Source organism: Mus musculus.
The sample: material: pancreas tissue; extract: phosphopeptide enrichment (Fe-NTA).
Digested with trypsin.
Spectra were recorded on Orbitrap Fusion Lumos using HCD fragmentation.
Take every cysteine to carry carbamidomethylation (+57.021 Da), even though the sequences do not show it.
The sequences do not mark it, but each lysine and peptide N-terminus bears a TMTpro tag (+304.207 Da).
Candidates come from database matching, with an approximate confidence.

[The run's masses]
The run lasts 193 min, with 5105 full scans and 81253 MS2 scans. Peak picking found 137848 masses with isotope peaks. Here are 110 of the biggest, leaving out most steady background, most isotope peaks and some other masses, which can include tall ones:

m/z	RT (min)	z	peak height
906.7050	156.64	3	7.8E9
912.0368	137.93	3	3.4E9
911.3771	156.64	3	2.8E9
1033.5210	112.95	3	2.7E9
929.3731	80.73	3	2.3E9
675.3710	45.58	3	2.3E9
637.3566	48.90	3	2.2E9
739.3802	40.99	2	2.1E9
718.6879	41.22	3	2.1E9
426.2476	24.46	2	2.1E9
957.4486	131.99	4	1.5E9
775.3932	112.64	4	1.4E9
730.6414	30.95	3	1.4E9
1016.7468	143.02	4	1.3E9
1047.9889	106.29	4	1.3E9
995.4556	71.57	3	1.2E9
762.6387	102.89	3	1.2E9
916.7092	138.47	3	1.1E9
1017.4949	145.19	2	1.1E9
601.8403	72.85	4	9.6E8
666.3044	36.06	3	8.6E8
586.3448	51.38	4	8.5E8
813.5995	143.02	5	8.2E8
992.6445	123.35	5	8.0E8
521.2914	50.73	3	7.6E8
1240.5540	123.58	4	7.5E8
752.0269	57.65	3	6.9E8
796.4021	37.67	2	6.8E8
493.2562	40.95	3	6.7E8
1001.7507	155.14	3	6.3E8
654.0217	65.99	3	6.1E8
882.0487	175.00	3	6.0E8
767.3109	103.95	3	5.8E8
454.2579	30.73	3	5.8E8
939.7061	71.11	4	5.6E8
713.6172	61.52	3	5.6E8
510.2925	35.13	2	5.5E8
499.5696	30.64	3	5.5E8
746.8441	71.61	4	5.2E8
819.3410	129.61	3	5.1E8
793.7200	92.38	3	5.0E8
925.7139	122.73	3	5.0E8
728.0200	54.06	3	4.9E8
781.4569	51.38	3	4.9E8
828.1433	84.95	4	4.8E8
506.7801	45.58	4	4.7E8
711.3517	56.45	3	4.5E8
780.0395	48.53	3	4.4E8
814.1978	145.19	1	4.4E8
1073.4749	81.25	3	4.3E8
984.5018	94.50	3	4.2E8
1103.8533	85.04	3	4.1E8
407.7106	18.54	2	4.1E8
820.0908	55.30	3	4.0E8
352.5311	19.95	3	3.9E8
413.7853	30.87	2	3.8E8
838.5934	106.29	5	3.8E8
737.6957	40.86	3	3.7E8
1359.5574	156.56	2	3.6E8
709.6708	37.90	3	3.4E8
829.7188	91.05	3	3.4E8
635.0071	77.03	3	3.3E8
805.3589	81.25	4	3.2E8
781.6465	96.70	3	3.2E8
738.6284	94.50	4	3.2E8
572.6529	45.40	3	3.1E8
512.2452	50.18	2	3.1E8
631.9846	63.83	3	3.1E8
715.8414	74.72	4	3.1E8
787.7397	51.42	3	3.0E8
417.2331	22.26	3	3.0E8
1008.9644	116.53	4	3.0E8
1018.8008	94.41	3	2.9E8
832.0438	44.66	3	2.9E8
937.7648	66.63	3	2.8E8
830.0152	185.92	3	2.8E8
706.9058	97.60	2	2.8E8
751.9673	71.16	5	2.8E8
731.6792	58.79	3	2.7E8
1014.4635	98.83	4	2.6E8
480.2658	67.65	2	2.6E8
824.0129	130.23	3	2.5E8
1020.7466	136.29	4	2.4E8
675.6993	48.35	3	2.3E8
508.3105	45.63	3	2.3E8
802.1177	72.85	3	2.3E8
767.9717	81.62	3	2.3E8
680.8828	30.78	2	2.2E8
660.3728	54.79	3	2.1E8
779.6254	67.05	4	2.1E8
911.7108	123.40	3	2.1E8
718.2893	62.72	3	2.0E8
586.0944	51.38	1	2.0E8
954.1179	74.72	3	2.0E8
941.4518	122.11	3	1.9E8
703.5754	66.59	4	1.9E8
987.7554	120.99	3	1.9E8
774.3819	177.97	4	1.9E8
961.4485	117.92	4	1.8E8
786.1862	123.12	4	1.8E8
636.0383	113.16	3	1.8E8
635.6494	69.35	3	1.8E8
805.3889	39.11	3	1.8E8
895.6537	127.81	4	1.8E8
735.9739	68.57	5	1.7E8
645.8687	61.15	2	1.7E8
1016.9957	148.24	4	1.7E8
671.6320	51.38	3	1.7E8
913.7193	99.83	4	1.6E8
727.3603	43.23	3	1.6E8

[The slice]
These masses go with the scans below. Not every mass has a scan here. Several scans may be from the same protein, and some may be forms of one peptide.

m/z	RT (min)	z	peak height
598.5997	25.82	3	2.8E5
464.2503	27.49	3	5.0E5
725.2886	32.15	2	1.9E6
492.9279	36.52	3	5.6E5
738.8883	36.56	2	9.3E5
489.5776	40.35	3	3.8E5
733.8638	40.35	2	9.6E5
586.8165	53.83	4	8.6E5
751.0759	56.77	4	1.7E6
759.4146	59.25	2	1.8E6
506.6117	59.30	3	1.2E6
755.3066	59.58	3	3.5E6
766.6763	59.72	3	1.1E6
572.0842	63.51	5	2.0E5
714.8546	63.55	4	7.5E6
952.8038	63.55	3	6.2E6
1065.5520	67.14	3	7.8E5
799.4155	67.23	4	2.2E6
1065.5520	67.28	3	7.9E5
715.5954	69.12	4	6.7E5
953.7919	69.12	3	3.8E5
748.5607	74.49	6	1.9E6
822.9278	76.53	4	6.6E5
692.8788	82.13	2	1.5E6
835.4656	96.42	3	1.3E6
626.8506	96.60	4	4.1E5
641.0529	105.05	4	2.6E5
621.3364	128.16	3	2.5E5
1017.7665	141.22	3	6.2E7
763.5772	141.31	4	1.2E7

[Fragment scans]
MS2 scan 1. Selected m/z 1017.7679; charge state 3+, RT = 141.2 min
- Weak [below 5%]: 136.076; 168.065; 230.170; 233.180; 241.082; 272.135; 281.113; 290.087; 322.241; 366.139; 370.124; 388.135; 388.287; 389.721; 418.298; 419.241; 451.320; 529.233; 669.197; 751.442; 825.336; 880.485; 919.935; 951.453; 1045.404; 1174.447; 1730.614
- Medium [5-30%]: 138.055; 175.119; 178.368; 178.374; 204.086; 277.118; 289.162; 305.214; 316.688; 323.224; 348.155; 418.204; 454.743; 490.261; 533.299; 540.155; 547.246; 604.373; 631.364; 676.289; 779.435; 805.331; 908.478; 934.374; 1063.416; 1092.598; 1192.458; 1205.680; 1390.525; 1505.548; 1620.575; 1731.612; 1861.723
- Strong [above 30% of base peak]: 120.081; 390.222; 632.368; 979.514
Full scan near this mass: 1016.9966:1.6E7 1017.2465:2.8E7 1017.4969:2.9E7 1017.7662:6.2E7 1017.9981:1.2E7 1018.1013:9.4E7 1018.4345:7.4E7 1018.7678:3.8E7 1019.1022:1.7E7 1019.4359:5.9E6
Peak annotations:
120.081 → immonium F
175.119 → y1
272.135 → y2-NH3
277.118 → FE internal
289.162 → y2
305.214 → tag ion
348.155 → FEA internal
370.124 → EEE-H2O internal
388.135 → EEE internal
418.204 → y3
529.233 → y4-H2O
533.299 → b3
547.246 → y4
604.373 → a4
632.368 → b4
676.289 → y5
751.442 → a5
779.435 → b5
805.331 → y6
880.485 → a6
908.478 → b6
934.374 → y7
979.514 → b7
1045.404 → y8-H2O
1063.416 → y8
1092.598 → b8
1174.447 → y9-H2O
1192.458 → y9
1205.680 → b9
1390.525 → y11-H3PO4
1505.548 → y12-H3PO4
1620.575 → y13-H3PO4
1861.723 → y15-H3PO4
Rank 1: GGNVFEALIQDDS[Phospho]EEEEEEEENR
Confidence: 99%
From: ATP-binding cassette sub-family F member 1 (Abcf1, Q6P542)

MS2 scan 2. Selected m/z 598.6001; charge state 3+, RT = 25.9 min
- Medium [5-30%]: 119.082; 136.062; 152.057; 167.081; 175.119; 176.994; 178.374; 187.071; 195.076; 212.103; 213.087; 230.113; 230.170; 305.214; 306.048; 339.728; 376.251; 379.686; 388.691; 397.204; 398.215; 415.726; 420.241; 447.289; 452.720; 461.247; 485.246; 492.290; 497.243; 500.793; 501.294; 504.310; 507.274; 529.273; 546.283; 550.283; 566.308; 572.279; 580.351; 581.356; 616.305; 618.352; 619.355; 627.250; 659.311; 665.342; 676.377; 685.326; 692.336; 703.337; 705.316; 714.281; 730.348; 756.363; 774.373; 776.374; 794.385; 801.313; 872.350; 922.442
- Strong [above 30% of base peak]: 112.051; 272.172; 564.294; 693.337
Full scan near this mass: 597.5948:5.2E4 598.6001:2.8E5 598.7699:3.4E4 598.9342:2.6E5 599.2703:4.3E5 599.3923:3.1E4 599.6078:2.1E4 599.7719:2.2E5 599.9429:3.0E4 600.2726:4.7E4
Peak annotations:
175.119 → y1
187.071 → GE internal
212.103 → TQ-H2O internal
230.113 → TQ internal
272.172 → y2
305.214 → tag ion
420.241 → b1
507.274 → b2
529.273 → y5-H3PO4
546.283 → b3-H2O
564.294 → b3
616.305 → y6-H3PO4
627.250 → y5
665.342 → a4
693.337 → b4
703.337 → y7-H3PO4
714.281 → y6
774.373 → y8-H3PO4
776.374 → b5-H2O
794.385 → b5
801.313 → y7
872.350 → y8
922.442 → b6
Rank 1: DSGETQASSSTS[Phospho]PR
Confidence: 90%
From: Non-homologous end-joining factor 1 (Nhej1, Q3KNJ2)

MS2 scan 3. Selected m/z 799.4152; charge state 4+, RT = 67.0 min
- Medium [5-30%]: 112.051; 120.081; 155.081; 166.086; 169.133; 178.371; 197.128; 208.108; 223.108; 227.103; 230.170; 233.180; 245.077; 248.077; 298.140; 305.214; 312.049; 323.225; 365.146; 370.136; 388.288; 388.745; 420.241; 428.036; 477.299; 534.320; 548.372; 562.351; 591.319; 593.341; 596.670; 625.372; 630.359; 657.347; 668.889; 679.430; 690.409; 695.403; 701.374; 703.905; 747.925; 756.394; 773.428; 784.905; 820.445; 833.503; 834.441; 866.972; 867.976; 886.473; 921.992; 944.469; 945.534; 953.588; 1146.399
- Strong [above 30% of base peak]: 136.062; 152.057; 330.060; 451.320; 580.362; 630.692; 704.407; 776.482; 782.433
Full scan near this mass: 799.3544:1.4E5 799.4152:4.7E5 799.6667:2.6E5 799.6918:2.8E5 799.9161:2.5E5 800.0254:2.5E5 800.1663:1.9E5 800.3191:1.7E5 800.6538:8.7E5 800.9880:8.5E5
Peak annotations:
298.140 → PEA internal
305.214 → tag ion
388.745 → y4 2+
451.320 → y1
477.299 → b3 2+
562.351 → y2-H2O
580.362 → y2
625.372 → b6 2+
668.889 → b7 2+
679.430 → y3
695.403 → b8-H2O 2+
704.407 → b8 2+
747.925 → b9 2+
776.482 → y4
782.433 → b10-H3PO4 2+
833.503 → y5
944.469 → b12 2+
953.588 → b3
Rank 1: SEKPAQSASS[Phospho]PEATSGSAGPVEK
Confidence: 95%
From: Histone-lysine N-methyltransferase NSD3 (Nsd3, Q6P2L6)

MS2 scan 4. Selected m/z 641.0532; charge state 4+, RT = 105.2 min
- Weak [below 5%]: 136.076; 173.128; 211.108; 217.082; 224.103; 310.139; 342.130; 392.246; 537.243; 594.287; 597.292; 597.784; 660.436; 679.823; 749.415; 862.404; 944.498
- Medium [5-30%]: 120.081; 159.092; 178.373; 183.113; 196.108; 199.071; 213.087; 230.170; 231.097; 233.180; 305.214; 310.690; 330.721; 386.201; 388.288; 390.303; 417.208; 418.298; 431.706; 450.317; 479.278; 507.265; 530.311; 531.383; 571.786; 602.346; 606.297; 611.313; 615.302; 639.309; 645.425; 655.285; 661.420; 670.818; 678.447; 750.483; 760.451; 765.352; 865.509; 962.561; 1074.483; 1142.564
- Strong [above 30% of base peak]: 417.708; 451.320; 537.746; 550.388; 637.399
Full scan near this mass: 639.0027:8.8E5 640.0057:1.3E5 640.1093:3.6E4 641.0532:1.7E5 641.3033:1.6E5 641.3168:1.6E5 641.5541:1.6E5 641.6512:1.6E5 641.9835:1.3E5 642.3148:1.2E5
Peak annotations:
305.214 → tag ion
390.303 → a1
418.298 → b1
451.320 → y1
531.383 → b2
550.388 → y2
645.425 → b3
660.436 → y3-H2O
661.420 → y3-NH3
678.447 → y3
760.451 → b4
944.498 → b6-H3PO4
Rank 1: IINDS[Phospho]DS[Phospho]ESEETVQVK
Confidence: 35%
Runners-up: IINDS[Phospho]DSES[Phospho]EETVQVK, probability 25%; IINDSDS[Phospho]ES[Phospho]EETVQVK, probability 15%; IINDS[Phospho]DSESEET[Phospho]VQVK, probability 10%
From: Replication factor C subunit 1 (Rfc1, G3UWX1)

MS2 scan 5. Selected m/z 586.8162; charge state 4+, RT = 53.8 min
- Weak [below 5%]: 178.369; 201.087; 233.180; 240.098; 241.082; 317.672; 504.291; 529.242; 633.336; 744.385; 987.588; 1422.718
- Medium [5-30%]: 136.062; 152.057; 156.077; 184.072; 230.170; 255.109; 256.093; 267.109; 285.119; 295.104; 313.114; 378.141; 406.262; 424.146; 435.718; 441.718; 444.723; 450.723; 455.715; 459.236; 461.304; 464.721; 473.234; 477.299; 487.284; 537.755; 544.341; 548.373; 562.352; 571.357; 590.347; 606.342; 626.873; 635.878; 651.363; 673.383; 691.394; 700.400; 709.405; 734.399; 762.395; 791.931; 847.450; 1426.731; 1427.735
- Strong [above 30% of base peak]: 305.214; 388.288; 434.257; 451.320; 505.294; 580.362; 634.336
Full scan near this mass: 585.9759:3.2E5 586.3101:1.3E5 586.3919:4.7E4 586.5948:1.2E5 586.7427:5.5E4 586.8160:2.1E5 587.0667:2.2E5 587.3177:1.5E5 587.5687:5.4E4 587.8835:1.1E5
Peak annotations:
184.072 → GS[Dehydrated]G internal
201.087 → AE internal
255.109 → QGS[Dehydrated] internal
256.093 → S[Dehydrated]GE internal
305.214 → tag ion
313.114 → GS[Dehydrated]GE internal
406.262 → a1
434.257 → b1
451.320 → y1
477.299 → a2
487.284 → b2-H2O
505.294 → b2
562.352 → y2-H2O
571.357 → y4 2+
580.362 → y2
606.342 → a3
626.873 → y5-H2O 2+
634.336 → b3
635.878 → y5 2+
691.394 → y3-H2O
700.400 → y6 2+
709.405 → y3
734.399 → a4
744.385 → b4-H2O
762.395 → b4
791.931 → y9 2+
847.450 → y10-NH3 2+
Rank 1: EAEQGS[Dehydrated]GEEKEEK
Confidence: 85%
Runners-up: something unlisted, probability 15%
From: ATP-binding cassette sub-family F member 1 (Abcf1, Q6P542)

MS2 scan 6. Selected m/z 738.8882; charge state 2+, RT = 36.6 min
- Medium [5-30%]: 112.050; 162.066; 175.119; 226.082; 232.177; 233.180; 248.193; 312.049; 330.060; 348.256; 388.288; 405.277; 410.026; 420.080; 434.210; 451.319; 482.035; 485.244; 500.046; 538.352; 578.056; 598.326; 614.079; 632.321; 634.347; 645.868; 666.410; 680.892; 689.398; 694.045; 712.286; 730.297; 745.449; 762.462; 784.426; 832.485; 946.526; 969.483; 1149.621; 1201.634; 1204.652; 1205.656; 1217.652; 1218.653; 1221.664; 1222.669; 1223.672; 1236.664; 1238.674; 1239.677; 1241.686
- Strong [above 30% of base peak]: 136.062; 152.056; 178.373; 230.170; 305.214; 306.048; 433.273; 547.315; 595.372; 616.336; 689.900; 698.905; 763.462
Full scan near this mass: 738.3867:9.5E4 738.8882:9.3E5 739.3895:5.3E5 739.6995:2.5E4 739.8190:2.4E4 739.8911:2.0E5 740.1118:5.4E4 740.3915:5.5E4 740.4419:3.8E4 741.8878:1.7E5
Peak annotations:
305.214 → tag ion
405.277 → a1
433.273 → b1
451.319 → y1
538.352 → y2
547.315 → b2
595.372 → y3
616.336 → b3-H3PO4
666.410 → y4
689.900 → p-H3PO4 2+
745.449 → y5-H2O
763.462 → y5
784.426 → b5-H3PO4
832.485 → y6-H3PO4
946.526 → y7-H3PO4
Rank 1: QNS[Phospho]PAGSK
Confidence: 99%
From: Ataxin-2 (Atxn2, O70305)

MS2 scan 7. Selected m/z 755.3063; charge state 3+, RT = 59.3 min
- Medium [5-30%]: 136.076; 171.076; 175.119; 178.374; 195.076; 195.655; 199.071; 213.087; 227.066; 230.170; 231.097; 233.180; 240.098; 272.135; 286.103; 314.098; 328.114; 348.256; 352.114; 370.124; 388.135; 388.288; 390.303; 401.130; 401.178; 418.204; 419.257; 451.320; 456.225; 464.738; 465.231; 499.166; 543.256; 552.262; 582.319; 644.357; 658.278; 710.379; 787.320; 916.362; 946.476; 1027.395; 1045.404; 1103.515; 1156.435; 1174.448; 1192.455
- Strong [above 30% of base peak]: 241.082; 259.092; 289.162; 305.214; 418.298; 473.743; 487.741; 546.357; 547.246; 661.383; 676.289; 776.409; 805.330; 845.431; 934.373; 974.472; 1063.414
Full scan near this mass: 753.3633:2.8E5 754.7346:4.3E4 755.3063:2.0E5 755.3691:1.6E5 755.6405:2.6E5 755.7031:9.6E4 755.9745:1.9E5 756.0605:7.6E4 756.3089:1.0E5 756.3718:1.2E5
Relative to scan 1, the neutral mass is about 787.38 Da lighter. Shared peaks include that scan's y2, y3, y4, y5, y6, y7, y8 and y9. Moved by the same mass: scan 1's b9 to 418.298 (b1 here).
Peak annotations:
175.119 → y1
231.097 → EE-CO internal
241.082 → EE-H2O internal
259.092 → EE internal
272.135 → y2-NH3
289.162 → y2
305.214 → tag ion
370.124 → EEE-H2O internal
388.135 → EEE internal
390.303 → a1
401.178 → y3-NH3
418.204 → y3
418.298 → b1
546.357 → b2
547.246 → y4
644.357 → b3-NH3
658.278 → y5-H2O
661.383 → b3
676.289 → y5
776.409 → b4
787.320 → y6-H2O
805.330 → y6
845.431 → b5-H3PO4
916.362 → y7-H2O
934.373 → y7
974.472 → b6-H3PO4
1045.404 → y8-H2O
1063.414 → y8
1103.515 → b7-H3PO4
1174.448 → y9-H2O
1192.455 → y9
Rank 1: IQDDS[Phospho]EEEEEEEENR
Confidence: 99%
From: ATP-binding cassette sub-family F member 1 (Abcf1, Q6P542)

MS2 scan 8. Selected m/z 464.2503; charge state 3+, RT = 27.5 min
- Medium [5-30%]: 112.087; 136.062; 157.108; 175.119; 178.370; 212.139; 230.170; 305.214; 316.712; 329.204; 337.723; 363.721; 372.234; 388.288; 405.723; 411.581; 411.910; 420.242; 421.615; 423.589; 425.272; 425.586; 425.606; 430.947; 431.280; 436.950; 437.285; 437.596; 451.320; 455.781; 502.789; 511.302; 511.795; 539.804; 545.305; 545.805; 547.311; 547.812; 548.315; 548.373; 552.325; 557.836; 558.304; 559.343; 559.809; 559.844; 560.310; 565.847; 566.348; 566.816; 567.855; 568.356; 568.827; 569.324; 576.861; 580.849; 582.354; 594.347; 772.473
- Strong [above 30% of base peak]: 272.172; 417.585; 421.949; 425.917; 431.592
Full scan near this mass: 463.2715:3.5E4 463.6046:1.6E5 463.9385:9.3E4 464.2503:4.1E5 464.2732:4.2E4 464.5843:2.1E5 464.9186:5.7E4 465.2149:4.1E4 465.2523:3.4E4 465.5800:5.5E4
Peak annotations:
112.087 → immonium R-NH3
157.108 → y1-H2O
175.119 → y1
272.172 → y2
305.214 → tag ion
431.592 → p-H3PO4 3+
511.302 → b6-H3PO4 2+
594.347 → y5-H3PO4
Rank 1: THRPRS[Phospho]PR
Confidence: 85%
Runners-up: something unlisted, probability 15%
From: Ataxin-2 (Atxn2, O70305)

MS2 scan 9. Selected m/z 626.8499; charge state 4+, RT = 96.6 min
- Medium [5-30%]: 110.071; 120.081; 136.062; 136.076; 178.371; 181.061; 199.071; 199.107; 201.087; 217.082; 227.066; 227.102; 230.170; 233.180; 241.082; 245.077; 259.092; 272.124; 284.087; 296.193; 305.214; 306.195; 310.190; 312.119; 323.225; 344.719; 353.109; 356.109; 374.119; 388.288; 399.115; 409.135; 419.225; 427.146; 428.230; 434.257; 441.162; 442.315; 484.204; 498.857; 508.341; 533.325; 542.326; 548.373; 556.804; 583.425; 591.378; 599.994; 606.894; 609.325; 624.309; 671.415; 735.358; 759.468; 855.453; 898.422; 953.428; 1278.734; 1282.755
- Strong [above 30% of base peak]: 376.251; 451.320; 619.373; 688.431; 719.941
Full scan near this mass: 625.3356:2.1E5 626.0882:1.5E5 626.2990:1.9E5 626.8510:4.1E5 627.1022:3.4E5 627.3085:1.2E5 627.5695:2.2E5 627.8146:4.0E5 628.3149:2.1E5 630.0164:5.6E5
Peak annotations:
305.214 → tag ion
376.251 → b1
442.315 → y2 2+
451.320 → y1
498.857 → y3 2+
542.326 → b3-H3PO4
606.894 → y5 2+
671.415 → y6 2+
719.941 → y7 2+
855.453 → b6-H3PO4
953.428 → b6
Rank 1: APS[Phospho]PTDLPESEIKK
Confidence: 95%
Runners-up: APSPT[Phospho]DLPESEIKK, probability 5%
From: Isoform 3 of SH3 domain-containing kinase-binding protein 1 (Sh3kbp1, Q8R550-3) (or a close relative)

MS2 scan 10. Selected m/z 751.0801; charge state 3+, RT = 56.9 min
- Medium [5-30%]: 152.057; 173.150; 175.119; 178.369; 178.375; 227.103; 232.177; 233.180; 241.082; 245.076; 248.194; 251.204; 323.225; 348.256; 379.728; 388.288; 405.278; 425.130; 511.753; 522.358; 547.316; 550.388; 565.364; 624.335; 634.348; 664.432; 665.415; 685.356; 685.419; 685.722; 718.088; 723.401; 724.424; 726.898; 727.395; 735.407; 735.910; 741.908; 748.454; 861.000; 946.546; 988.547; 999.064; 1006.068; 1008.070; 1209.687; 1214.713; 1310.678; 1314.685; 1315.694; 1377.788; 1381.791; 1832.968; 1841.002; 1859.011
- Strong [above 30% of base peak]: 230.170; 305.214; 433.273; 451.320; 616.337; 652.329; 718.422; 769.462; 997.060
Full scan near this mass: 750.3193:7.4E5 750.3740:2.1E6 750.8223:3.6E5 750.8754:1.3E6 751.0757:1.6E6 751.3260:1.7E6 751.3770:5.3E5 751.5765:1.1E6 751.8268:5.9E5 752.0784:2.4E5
Relative to scan 6, the neutral mass is about 774.46 Da heavier. Recurring here: scan 6's b1, b2 and y1.
Peak annotations:
305.214 → tag ion
405.278 → a1
433.273 → b1
451.320 → y1
547.316 → b2
550.388 → y2
616.337 → b3-H3PO4
664.432 → y3
685.419 → y7 2+
718.422 → p-H3PO4 3+
769.462 → y9 2+
861.000 → y11-H3PO4 2+
Rank 1: QNS[Phospho]PAGSKENVK
Confidence: 98%
From: Ataxin-2 (Atxn2, O70305)

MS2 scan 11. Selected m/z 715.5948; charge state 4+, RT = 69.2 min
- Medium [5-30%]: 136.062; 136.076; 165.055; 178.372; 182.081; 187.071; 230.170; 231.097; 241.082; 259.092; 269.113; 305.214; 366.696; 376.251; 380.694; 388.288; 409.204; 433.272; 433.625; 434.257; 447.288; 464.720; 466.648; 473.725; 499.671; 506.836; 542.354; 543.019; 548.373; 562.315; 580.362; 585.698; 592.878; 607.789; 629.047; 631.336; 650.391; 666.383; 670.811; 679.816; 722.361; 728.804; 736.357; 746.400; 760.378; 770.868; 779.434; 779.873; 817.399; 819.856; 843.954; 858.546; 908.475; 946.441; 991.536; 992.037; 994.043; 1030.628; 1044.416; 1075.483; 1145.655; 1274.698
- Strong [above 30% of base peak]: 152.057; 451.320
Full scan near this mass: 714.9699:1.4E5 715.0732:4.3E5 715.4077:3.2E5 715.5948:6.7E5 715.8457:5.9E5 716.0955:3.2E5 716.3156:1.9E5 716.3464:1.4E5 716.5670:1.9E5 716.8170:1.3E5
Peak annotations:
305.214 → tag ion
376.251 → b1
447.288 → b2
451.320 → y1
506.836 → y3 2+
542.354 → y4 2+
562.315 → b3
580.362 → y2
592.878 → y5 2+
631.336 → b4-H3PO4
650.391 → y6 2+
760.378 → b5-H3PO4
779.434 → y8 2+
817.399 → b6-H3PO4
843.954 → y9 2+
908.475 → y10 2+
946.441 → b7-H3PO4
1044.416 → b7
1075.483 → b8-H3PO4
Rank 1: AADS[Phospho]EGEEEEEDTAKEK
Confidence: 99%
From: ATP-binding cassette sub-family F member 1 (Abcf1, Q6P542)

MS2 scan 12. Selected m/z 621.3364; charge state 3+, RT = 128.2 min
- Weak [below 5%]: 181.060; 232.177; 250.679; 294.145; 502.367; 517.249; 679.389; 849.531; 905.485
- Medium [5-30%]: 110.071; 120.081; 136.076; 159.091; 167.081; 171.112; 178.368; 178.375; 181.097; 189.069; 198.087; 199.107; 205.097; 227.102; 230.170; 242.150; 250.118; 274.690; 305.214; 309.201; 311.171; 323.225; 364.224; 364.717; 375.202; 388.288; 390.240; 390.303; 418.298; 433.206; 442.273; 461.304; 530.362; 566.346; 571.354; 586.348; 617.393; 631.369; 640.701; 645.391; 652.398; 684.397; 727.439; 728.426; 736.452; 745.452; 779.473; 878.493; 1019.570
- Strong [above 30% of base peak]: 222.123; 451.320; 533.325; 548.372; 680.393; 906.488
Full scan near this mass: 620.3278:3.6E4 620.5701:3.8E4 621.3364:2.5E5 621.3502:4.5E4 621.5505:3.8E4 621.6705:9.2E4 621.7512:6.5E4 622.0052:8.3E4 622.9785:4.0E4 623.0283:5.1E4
Peak annotations:
120.081 → immonium F
199.107 → PE-CO internal
227.102 → PE internal
242.150 → LQ internal
274.690 → y2 2+
305.214 → tag ion
309.201 → y3-H3PO4 2+
390.303 → a1
418.298 → b1
451.320 → y1
530.362 → y2-H2O
533.325 → b2
548.372 → y2
617.393 → y3-H3PO4
652.398 → a3
680.393 → b3
745.452 → y4-H3PO4
878.493 → a5
906.488 → b5
1019.570 → b6
Rank 1: LDFPELQS[Phospho]PK
Confidence: 99%
From: Selenocysteine insertion sequence-binding protein 2 (Secisbp2, Q3U1C4)

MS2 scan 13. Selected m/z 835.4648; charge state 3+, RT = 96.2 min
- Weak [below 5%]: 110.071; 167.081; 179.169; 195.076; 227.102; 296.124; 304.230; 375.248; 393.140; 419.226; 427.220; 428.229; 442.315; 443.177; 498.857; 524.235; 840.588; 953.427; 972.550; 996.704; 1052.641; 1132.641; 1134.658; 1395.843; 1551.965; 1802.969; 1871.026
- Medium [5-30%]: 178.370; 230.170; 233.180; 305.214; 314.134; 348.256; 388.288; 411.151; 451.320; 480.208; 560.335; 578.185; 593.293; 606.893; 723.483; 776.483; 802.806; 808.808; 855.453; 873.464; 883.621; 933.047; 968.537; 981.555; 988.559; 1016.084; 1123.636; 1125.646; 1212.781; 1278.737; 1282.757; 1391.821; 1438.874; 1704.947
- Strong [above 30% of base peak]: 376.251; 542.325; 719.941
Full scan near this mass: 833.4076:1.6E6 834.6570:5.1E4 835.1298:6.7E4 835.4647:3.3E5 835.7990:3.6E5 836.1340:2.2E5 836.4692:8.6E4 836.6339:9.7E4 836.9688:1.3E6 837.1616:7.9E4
The same neutral mass as scan 9, in a different charge state and at about the same time. Shared peaks include scan 9's b1, b6, y1, y2 2+, y3 2+, y5 2+ and y7 2+.
Peak annotations:
227.102 → PE internal
296.124 → PTD-H2O internal
305.214 → tag ion
314.134 → PTD internal
348.256 → a1
376.251 → b1
427.220 → PTDL internal
442.315 → y2 2+
443.177 → PESE internal
451.320 → y1
498.857 → y3 2+
542.325 → b3-H3PO4
578.185 → PS[Phospho]PTD internal
606.893 → y5 2+
719.941 → y7 2+
776.483 → y8 2+
802.806 → p-H3PO4 3+
855.453 → b6-H3PO4
883.621 → y2
933.047 → y11 2+
953.427 → b6
968.537 → b7-H3PO4
988.559 → PESEIK internal
996.704 → y3
1016.084 → y13-H3PO4 2+
1212.781 → y5
1438.874 → y7
1551.965 → y8
Rank 1: APS[Phospho]PTDLPESEIKK
Confidence: 85%
Runners-up: APSPT[Phospho]DLPESEIKK, probability 15%
From: Isoform 3 of SH3 domain-containing kinase-binding protein 1 (Sh3kbp1, Q8R550-3) (or a close relative)

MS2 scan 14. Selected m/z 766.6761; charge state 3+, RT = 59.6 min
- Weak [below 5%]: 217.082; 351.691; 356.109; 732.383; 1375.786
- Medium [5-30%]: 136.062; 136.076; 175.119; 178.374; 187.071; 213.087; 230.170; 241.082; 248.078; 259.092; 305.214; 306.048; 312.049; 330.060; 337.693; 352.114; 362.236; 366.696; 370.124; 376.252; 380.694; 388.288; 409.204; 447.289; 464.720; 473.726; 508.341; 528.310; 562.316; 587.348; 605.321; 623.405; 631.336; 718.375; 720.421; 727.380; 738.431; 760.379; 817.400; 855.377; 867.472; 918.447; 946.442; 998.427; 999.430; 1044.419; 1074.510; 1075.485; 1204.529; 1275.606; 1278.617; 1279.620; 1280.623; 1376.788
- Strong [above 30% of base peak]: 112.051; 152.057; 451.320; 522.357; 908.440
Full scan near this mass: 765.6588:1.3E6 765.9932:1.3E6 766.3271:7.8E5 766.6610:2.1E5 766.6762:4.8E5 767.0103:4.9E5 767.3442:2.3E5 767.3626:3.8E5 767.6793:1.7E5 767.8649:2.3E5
Against scan 11, this peptide measures about 561.34 Da lighter. Recurring here: that scan's b1, b2, b3, b7 and y1.
Peak annotations:
305.214 → tag ion
376.252 → b1
447.289 → b2
451.320 → y1
522.357 → y2
562.316 → b3
623.405 → y3
631.336 → b4-H3PO4
720.421 → y4-H2O
738.431 → y4
760.379 → b5-H3PO4
817.400 → b6-H3PO4
867.472 → y5
946.442 → b7-H3PO4
1044.419 → b7
1075.485 → b8-H3PO4
1204.529 → b9-H3PO4
Rank 1: AADS[Phospho]EGEEEEEDTAK
Confidence: 99%
From: ATP-binding cassette sub-family F member 1 (Abcf1, Q6P542)

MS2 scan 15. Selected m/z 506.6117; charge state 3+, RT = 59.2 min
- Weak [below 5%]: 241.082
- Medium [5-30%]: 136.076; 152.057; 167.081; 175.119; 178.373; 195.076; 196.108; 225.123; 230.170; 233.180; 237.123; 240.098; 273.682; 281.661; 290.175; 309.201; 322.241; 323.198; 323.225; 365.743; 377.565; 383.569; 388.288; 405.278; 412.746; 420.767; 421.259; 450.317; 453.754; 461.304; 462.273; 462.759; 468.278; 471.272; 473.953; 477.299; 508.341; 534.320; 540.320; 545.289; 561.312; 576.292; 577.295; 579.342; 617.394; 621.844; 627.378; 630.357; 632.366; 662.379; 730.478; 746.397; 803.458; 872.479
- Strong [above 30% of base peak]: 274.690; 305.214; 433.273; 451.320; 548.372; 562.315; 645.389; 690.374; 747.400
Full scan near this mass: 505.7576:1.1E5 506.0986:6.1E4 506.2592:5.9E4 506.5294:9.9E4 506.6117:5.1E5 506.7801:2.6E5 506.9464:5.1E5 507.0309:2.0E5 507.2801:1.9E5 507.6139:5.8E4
Peak annotations:
274.690 → y2 2+
305.214 → tag ion
309.201 → y3-H3PO4 2+
365.743 → y4-H3PO4 2+
405.278 → a1
433.273 → b1
451.320 → y1
473.953 → p-H3PO4 3+
534.320 → a2
545.289 → b2-NH3
548.372 → y2
562.315 → b2
617.394 → y3-H3PO4
662.379 → a3
690.374 → b3
730.478 → y4-H3PO4
803.458 → b4
872.479 → b5-H3PO4
Rank 1: QEQLS[Phospho]PK
Confidence: 99%
From: Nuclear receptor coactivator 3 (Ncoa3, O09000)

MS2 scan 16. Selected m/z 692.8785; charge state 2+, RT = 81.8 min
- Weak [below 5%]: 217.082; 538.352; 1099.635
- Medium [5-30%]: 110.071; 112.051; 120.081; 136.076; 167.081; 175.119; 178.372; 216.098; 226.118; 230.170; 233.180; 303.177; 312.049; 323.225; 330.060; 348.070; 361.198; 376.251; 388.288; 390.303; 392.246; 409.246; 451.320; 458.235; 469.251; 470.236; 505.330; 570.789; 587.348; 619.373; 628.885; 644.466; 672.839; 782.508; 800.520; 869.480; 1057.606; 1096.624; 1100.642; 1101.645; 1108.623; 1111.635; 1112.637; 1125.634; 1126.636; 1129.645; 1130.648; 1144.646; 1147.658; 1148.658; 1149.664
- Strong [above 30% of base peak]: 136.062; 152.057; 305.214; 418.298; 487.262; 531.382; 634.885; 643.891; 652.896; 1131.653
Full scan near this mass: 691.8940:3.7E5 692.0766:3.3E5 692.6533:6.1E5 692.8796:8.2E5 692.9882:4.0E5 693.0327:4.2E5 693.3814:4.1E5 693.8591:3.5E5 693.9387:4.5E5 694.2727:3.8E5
Peak annotations:
175.119 → y1
303.177 → y2
305.214 → tag ion
390.303 → a1
418.298 → b1
469.251 → y4-H2O
470.236 → y4-NH3
487.262 → y4
531.382 → b2
643.891 → p-H3PO4 2+
644.466 → b3
800.520 → b5-H3PO4
869.480 → y8-H3PO4
Rank 1: LIISS[Phospho]PSQR
Confidence: 90%
Runners-up: LIIS[Phospho]SPSQR, probability 5%
From: Histone-lysine N-methyltransferase NSD3 (Nsd3, Q6P2L6)

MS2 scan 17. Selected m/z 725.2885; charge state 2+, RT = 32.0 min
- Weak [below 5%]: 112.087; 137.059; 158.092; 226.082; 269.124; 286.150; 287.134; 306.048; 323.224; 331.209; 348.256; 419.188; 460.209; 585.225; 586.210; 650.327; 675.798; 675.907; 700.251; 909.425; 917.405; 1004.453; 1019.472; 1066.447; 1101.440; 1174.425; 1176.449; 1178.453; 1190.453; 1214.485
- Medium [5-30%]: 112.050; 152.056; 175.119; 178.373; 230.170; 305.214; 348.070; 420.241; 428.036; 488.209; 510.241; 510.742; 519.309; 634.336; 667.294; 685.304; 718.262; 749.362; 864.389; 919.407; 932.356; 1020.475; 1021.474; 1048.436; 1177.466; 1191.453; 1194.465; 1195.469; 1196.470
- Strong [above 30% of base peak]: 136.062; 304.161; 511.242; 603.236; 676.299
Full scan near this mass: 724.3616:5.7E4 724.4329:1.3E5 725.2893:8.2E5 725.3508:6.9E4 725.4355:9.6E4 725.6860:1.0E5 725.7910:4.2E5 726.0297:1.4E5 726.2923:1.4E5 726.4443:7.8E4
Peak annotations:
112.087 → immonium R-NH3
158.092 → y1-NH3
175.119 → y1
286.150 → y2-H2O
287.134 → y2-NH3
304.161 → y2
305.214 → tag ion
419.188 → y3
420.241 → b1
488.209 → y4-H3PO4
519.309 → b2
603.236 → y5-H3PO4
634.336 → b3
676.299 → p-H3PO4 2+
718.262 → y6-H3PO4
749.362 → b4
864.389 → b5
932.356 → y8-H3PO4
1048.436 → b7-H3PO4
Rank 1: DVDDDS[Phospho]DER
Confidence: 99%
From: ATP-binding cassette sub-family F member 1 (Abcf1, Q6P542)

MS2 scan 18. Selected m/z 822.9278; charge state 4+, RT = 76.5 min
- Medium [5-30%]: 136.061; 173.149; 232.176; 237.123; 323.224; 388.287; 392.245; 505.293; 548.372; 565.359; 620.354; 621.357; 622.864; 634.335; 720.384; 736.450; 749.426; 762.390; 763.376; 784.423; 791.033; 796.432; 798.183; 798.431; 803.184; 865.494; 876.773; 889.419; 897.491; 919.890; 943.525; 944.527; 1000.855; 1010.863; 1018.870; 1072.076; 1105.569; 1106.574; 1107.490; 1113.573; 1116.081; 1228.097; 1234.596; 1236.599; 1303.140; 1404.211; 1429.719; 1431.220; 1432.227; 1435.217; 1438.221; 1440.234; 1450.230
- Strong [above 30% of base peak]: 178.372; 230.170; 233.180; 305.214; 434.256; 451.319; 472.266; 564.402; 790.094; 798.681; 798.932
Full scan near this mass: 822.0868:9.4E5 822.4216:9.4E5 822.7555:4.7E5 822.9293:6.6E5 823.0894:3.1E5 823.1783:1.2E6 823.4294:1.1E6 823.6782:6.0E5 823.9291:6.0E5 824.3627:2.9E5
Compared with scan 5, the neutral mass is about 944.45 Da heavier. Shared peaks include scan 5's b1, b2, b3, b4 and y1.
Peak annotations:
305.214 → tag ion
434.256 → b1
451.319 → y1
505.293 → b2
564.402 → y2
634.335 → b3
736.450 → y4
749.426 → y11 3+
762.390 → b4
798.431 → p-H3PO4 4+
798.681 → p-H3PO4 4+ isotope
798.932 → p-H3PO4 4+ 2nd isotope
865.494 → y5
Rank 1: EAEQGS[Phospho]GEEKEEKEGDLK
Confidence: 99%
From: ATP-binding cassette sub-family F member 1 (Abcf1, Q6P542)

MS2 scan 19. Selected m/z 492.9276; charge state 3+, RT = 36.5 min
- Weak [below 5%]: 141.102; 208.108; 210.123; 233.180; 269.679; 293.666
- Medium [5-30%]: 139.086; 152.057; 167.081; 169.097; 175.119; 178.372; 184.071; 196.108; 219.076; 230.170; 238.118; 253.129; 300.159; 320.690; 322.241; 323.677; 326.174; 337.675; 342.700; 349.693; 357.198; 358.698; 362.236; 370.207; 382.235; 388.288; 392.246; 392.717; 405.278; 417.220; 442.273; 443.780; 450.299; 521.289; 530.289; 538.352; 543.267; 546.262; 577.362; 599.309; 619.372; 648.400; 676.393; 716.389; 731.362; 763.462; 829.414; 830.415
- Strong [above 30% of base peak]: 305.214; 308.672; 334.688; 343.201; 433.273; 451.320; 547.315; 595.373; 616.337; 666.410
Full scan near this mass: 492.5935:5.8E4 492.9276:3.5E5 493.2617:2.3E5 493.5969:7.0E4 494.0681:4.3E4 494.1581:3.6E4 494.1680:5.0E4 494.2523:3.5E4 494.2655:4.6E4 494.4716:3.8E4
The same neutral mass as scan 6, at another charge and at about the same time. Recurring here: scan 6's b1, b2, y1, y2, y3, y4 and y5.
Peak annotations:
141.102 → PA-CO internal
169.097 → PA internal
269.679 → y2 2+
305.214 → tag ion
382.235 → y5 2+
405.278 → a1
433.273 → b1
451.320 → y1
530.289 → b2-NH3
538.352 → y2
547.315 → b2
577.362 → y3-H2O
595.373 → y3
616.337 → b3-H3PO4
648.400 → y4-H2O
666.410 → y4
763.462 → y5
Rank 1: QNS[Phospho]PAGSK
Confidence: 99%
From: Ataxin-2 (Atxn2, O70305)

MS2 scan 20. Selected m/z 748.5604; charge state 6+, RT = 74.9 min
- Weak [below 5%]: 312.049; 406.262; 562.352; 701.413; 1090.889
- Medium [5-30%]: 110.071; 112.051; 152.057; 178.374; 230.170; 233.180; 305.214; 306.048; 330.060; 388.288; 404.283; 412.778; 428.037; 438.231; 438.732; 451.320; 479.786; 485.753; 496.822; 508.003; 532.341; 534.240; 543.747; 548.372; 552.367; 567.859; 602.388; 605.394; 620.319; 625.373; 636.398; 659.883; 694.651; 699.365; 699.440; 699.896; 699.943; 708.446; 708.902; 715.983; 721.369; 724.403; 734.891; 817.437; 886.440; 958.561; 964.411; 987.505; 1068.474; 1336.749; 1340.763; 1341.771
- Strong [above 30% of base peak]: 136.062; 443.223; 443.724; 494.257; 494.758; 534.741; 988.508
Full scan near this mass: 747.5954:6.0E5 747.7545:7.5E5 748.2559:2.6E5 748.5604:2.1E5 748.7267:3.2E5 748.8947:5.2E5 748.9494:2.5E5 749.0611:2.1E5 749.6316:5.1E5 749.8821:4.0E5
Peak annotations:
305.214 → tag ion
412.778 → b2 2+
451.320 → y1
479.786 → y6 2+
496.822 → b4 2+
532.341 → b5 2+
567.859 → b6 2+
625.373 → b7 2+
636.398 → y3
659.883 → b8-H3PO4 2+
724.403 → b9-H3PO4 2+
817.437 → b11-H3PO4 2+
958.561 → y6
Rank 1: SKPAAADS[Phospho]EGEEEEDTAKEKEPPQQGK
Confidence: 90%
From: a variant or close relative of ATP-binding cassette sub-family F member 1 (Abcf1, Q6P542)

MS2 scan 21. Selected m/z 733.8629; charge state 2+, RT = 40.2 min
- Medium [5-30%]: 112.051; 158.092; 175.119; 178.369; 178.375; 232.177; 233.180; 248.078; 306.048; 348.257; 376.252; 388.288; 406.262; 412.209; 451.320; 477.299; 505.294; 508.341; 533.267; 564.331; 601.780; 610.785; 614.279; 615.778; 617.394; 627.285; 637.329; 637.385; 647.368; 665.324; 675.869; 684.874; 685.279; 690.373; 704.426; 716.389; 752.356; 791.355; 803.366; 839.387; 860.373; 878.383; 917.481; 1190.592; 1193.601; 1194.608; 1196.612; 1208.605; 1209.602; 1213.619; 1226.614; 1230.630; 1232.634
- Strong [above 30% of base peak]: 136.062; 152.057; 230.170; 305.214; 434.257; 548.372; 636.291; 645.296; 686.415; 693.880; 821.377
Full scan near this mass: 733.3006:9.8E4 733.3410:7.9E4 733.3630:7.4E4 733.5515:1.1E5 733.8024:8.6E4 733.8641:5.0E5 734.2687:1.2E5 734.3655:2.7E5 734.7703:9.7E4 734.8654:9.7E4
Peak annotations:
305.214 → tag ion
406.262 → a1
434.257 → b1
451.320 → y1
477.299 → a2
505.294 → b2
548.372 → y2
617.394 → y3-H3PO4
637.329 → a3
665.324 → b3
684.874 → p-H3PO4 2+
704.426 → y4-H3PO4
752.356 → b4
821.377 → b5-H3PO4
Rank 1: EACSS[Phospho]PK
Confidence: 99%
From: Replication factor C subunit 1 (Rfc1, G3UWX1)

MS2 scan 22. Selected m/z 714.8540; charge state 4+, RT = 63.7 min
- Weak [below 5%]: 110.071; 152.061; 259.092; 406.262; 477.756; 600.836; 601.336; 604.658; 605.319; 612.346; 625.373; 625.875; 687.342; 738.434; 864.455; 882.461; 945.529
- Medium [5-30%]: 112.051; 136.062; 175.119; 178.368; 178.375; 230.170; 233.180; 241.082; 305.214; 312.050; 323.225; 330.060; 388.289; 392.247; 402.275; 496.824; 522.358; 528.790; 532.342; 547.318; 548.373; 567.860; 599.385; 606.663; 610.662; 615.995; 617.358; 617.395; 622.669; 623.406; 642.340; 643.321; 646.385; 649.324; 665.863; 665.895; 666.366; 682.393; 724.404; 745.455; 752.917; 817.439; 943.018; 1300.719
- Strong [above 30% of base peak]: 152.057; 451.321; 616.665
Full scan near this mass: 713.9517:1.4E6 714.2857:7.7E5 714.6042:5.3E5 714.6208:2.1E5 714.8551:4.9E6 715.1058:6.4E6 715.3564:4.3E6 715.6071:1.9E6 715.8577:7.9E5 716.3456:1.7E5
Against scan 20, the neutral mass is about 1629.93 Da lighter. The peaks in common include scan 20's b4 2+, b5 2+, b6 2+, b7 2+ and y1.
Peak annotations:
305.214 → tag ion
392.247 → b1
451.321 → y1
496.824 → b4 2+
522.358 → y2
532.342 → b5 2+
567.860 → b6 2+
623.406 → y3
625.373 → b7 2+
625.875 → b7 2+ isotope
724.404 → b9-H3PO4 2+
738.434 → y4
752.917 → b10-H3PO4 2+
817.439 → b11-H3PO4 2+
Rank 1: SKPAAADS[Phospho]EGEEEEDTAK
Confidence: 99%
From: a variant or close relative of ATP-binding cassette sub-family F member 1 (Abcf1, Q6P542)

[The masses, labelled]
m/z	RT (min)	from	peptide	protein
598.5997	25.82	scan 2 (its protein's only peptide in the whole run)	DSGETQASSSTS[Phospho]PR	Nhej1 (rests on one peptide)
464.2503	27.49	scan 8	THRPRS[Phospho]PR	Atxn2
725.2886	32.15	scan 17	DVDDDS[Phospho]DER	Abcf1
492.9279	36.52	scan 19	QNS[Phospho]PAGSK	Atxn2
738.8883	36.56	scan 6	QNS[Phospho]PAGSK	Atxn2
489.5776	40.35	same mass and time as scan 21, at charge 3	EACSS[Phospho]PK	Rfc1
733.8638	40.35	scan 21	EACSS[Phospho]PK	Rfc1
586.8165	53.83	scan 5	EAEQGS[Dehydrated]GEEKEEK	Abcf1
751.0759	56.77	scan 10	QNS[Phospho]PAGSKENVK	Atxn2
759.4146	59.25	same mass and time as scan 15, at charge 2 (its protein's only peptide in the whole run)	QEQLS[Phospho]PK	Ncoa3 (rests on one peptide)
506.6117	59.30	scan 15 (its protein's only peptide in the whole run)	QEQLS[Phospho]PK	Ncoa3 (rests on one peptide)
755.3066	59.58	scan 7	IQDDS[Phospho]EEEEEEEENR	Abcf1
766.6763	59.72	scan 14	AADS[Phospho]EGEEEEEDTAK	Abcf1
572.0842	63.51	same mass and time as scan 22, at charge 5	SKPAAADS[Phospho]EGEEEEDTAK	a variant or close relative of Abcf1
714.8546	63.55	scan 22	SKPAAADS[Phospho]EGEEEEDTAK	a variant or close relative of Abcf1
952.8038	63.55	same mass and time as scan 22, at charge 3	SKPAAADS[Phospho]EGEEEEDTAK	a variant or close relative of Abcf1
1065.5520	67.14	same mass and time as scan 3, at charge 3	SEKPAQSASS[Phospho]PEATSGSAGPVEK	Nsd3
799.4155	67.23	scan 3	SEKPAQSASS[Phospho]PEATSGSAGPVEK	Nsd3
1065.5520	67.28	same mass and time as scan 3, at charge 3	SEKPAQSASS[Phospho]PEATSGSAGPVEK	Nsd3
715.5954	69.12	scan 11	AADS[Phospho]EGEEEEEDTAKEK	Abcf1
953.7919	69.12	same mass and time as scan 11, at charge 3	AADS[Phospho]EGEEEEEDTAKEK	Abcf1
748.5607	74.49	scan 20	SKPAAADS[Phospho]EGEEEEDTAKEKEPPQQGK	a variant or close relative of Abcf1
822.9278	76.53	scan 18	EAEQGS[Phospho]GEEKEEKEGDLK	Abcf1
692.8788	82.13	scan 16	LIISS[Phospho]PSQR (site uncertain)	Nsd3
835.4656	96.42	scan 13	APS[Phospho]PTDLPESEIKK (site uncertain)	Sh3kbp1 (or a close relative)
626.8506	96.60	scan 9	APS[Phospho]PTDLPESEIKK (site uncertain)	Sh3kbp1 (or a close relative)
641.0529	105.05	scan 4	IINDS[Phospho]DS[Phospho]ESEETVQVK (site uncertain)	Rfc1
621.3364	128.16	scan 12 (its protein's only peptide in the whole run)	LDFPELQS[Phospho]PK	Secisbp2 (rests on one peptide)
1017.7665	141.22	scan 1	GGNVFEALIQDDS[Phospho]EEEEEEEENR	Abcf1
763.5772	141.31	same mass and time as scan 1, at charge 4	GGNVFEALIQDDS[Phospho]EEEEEEEENR	Abcf1

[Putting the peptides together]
- Scans 1, 5, 7, 11, 14, 17, 18, 20 and 22: 9 peptides of ATP-binding cassette sub-family F member 1 (Abcf1, Q6P542) or of its close relatives.
- Scans 3 and 16: 2 peptides of Histone-lysine N-methyltransferase NSD3 (Nsd3, Q6P2L6). These scans cover residues 543-574 of its 1439 residues.
- Scans 4 and 21: 2 peptides of Replication factor C subunit 1 (Rfc1, G3UWX1). These scans cover residues 64-79 and 319-325 of its 1145 residues.
- Scans 6, 8, 10 and 19: 3 peptides of Ataxin-2 (Atxn2, O70305). These scans cover residues 656-663 and 725-736 of its 1285 residues.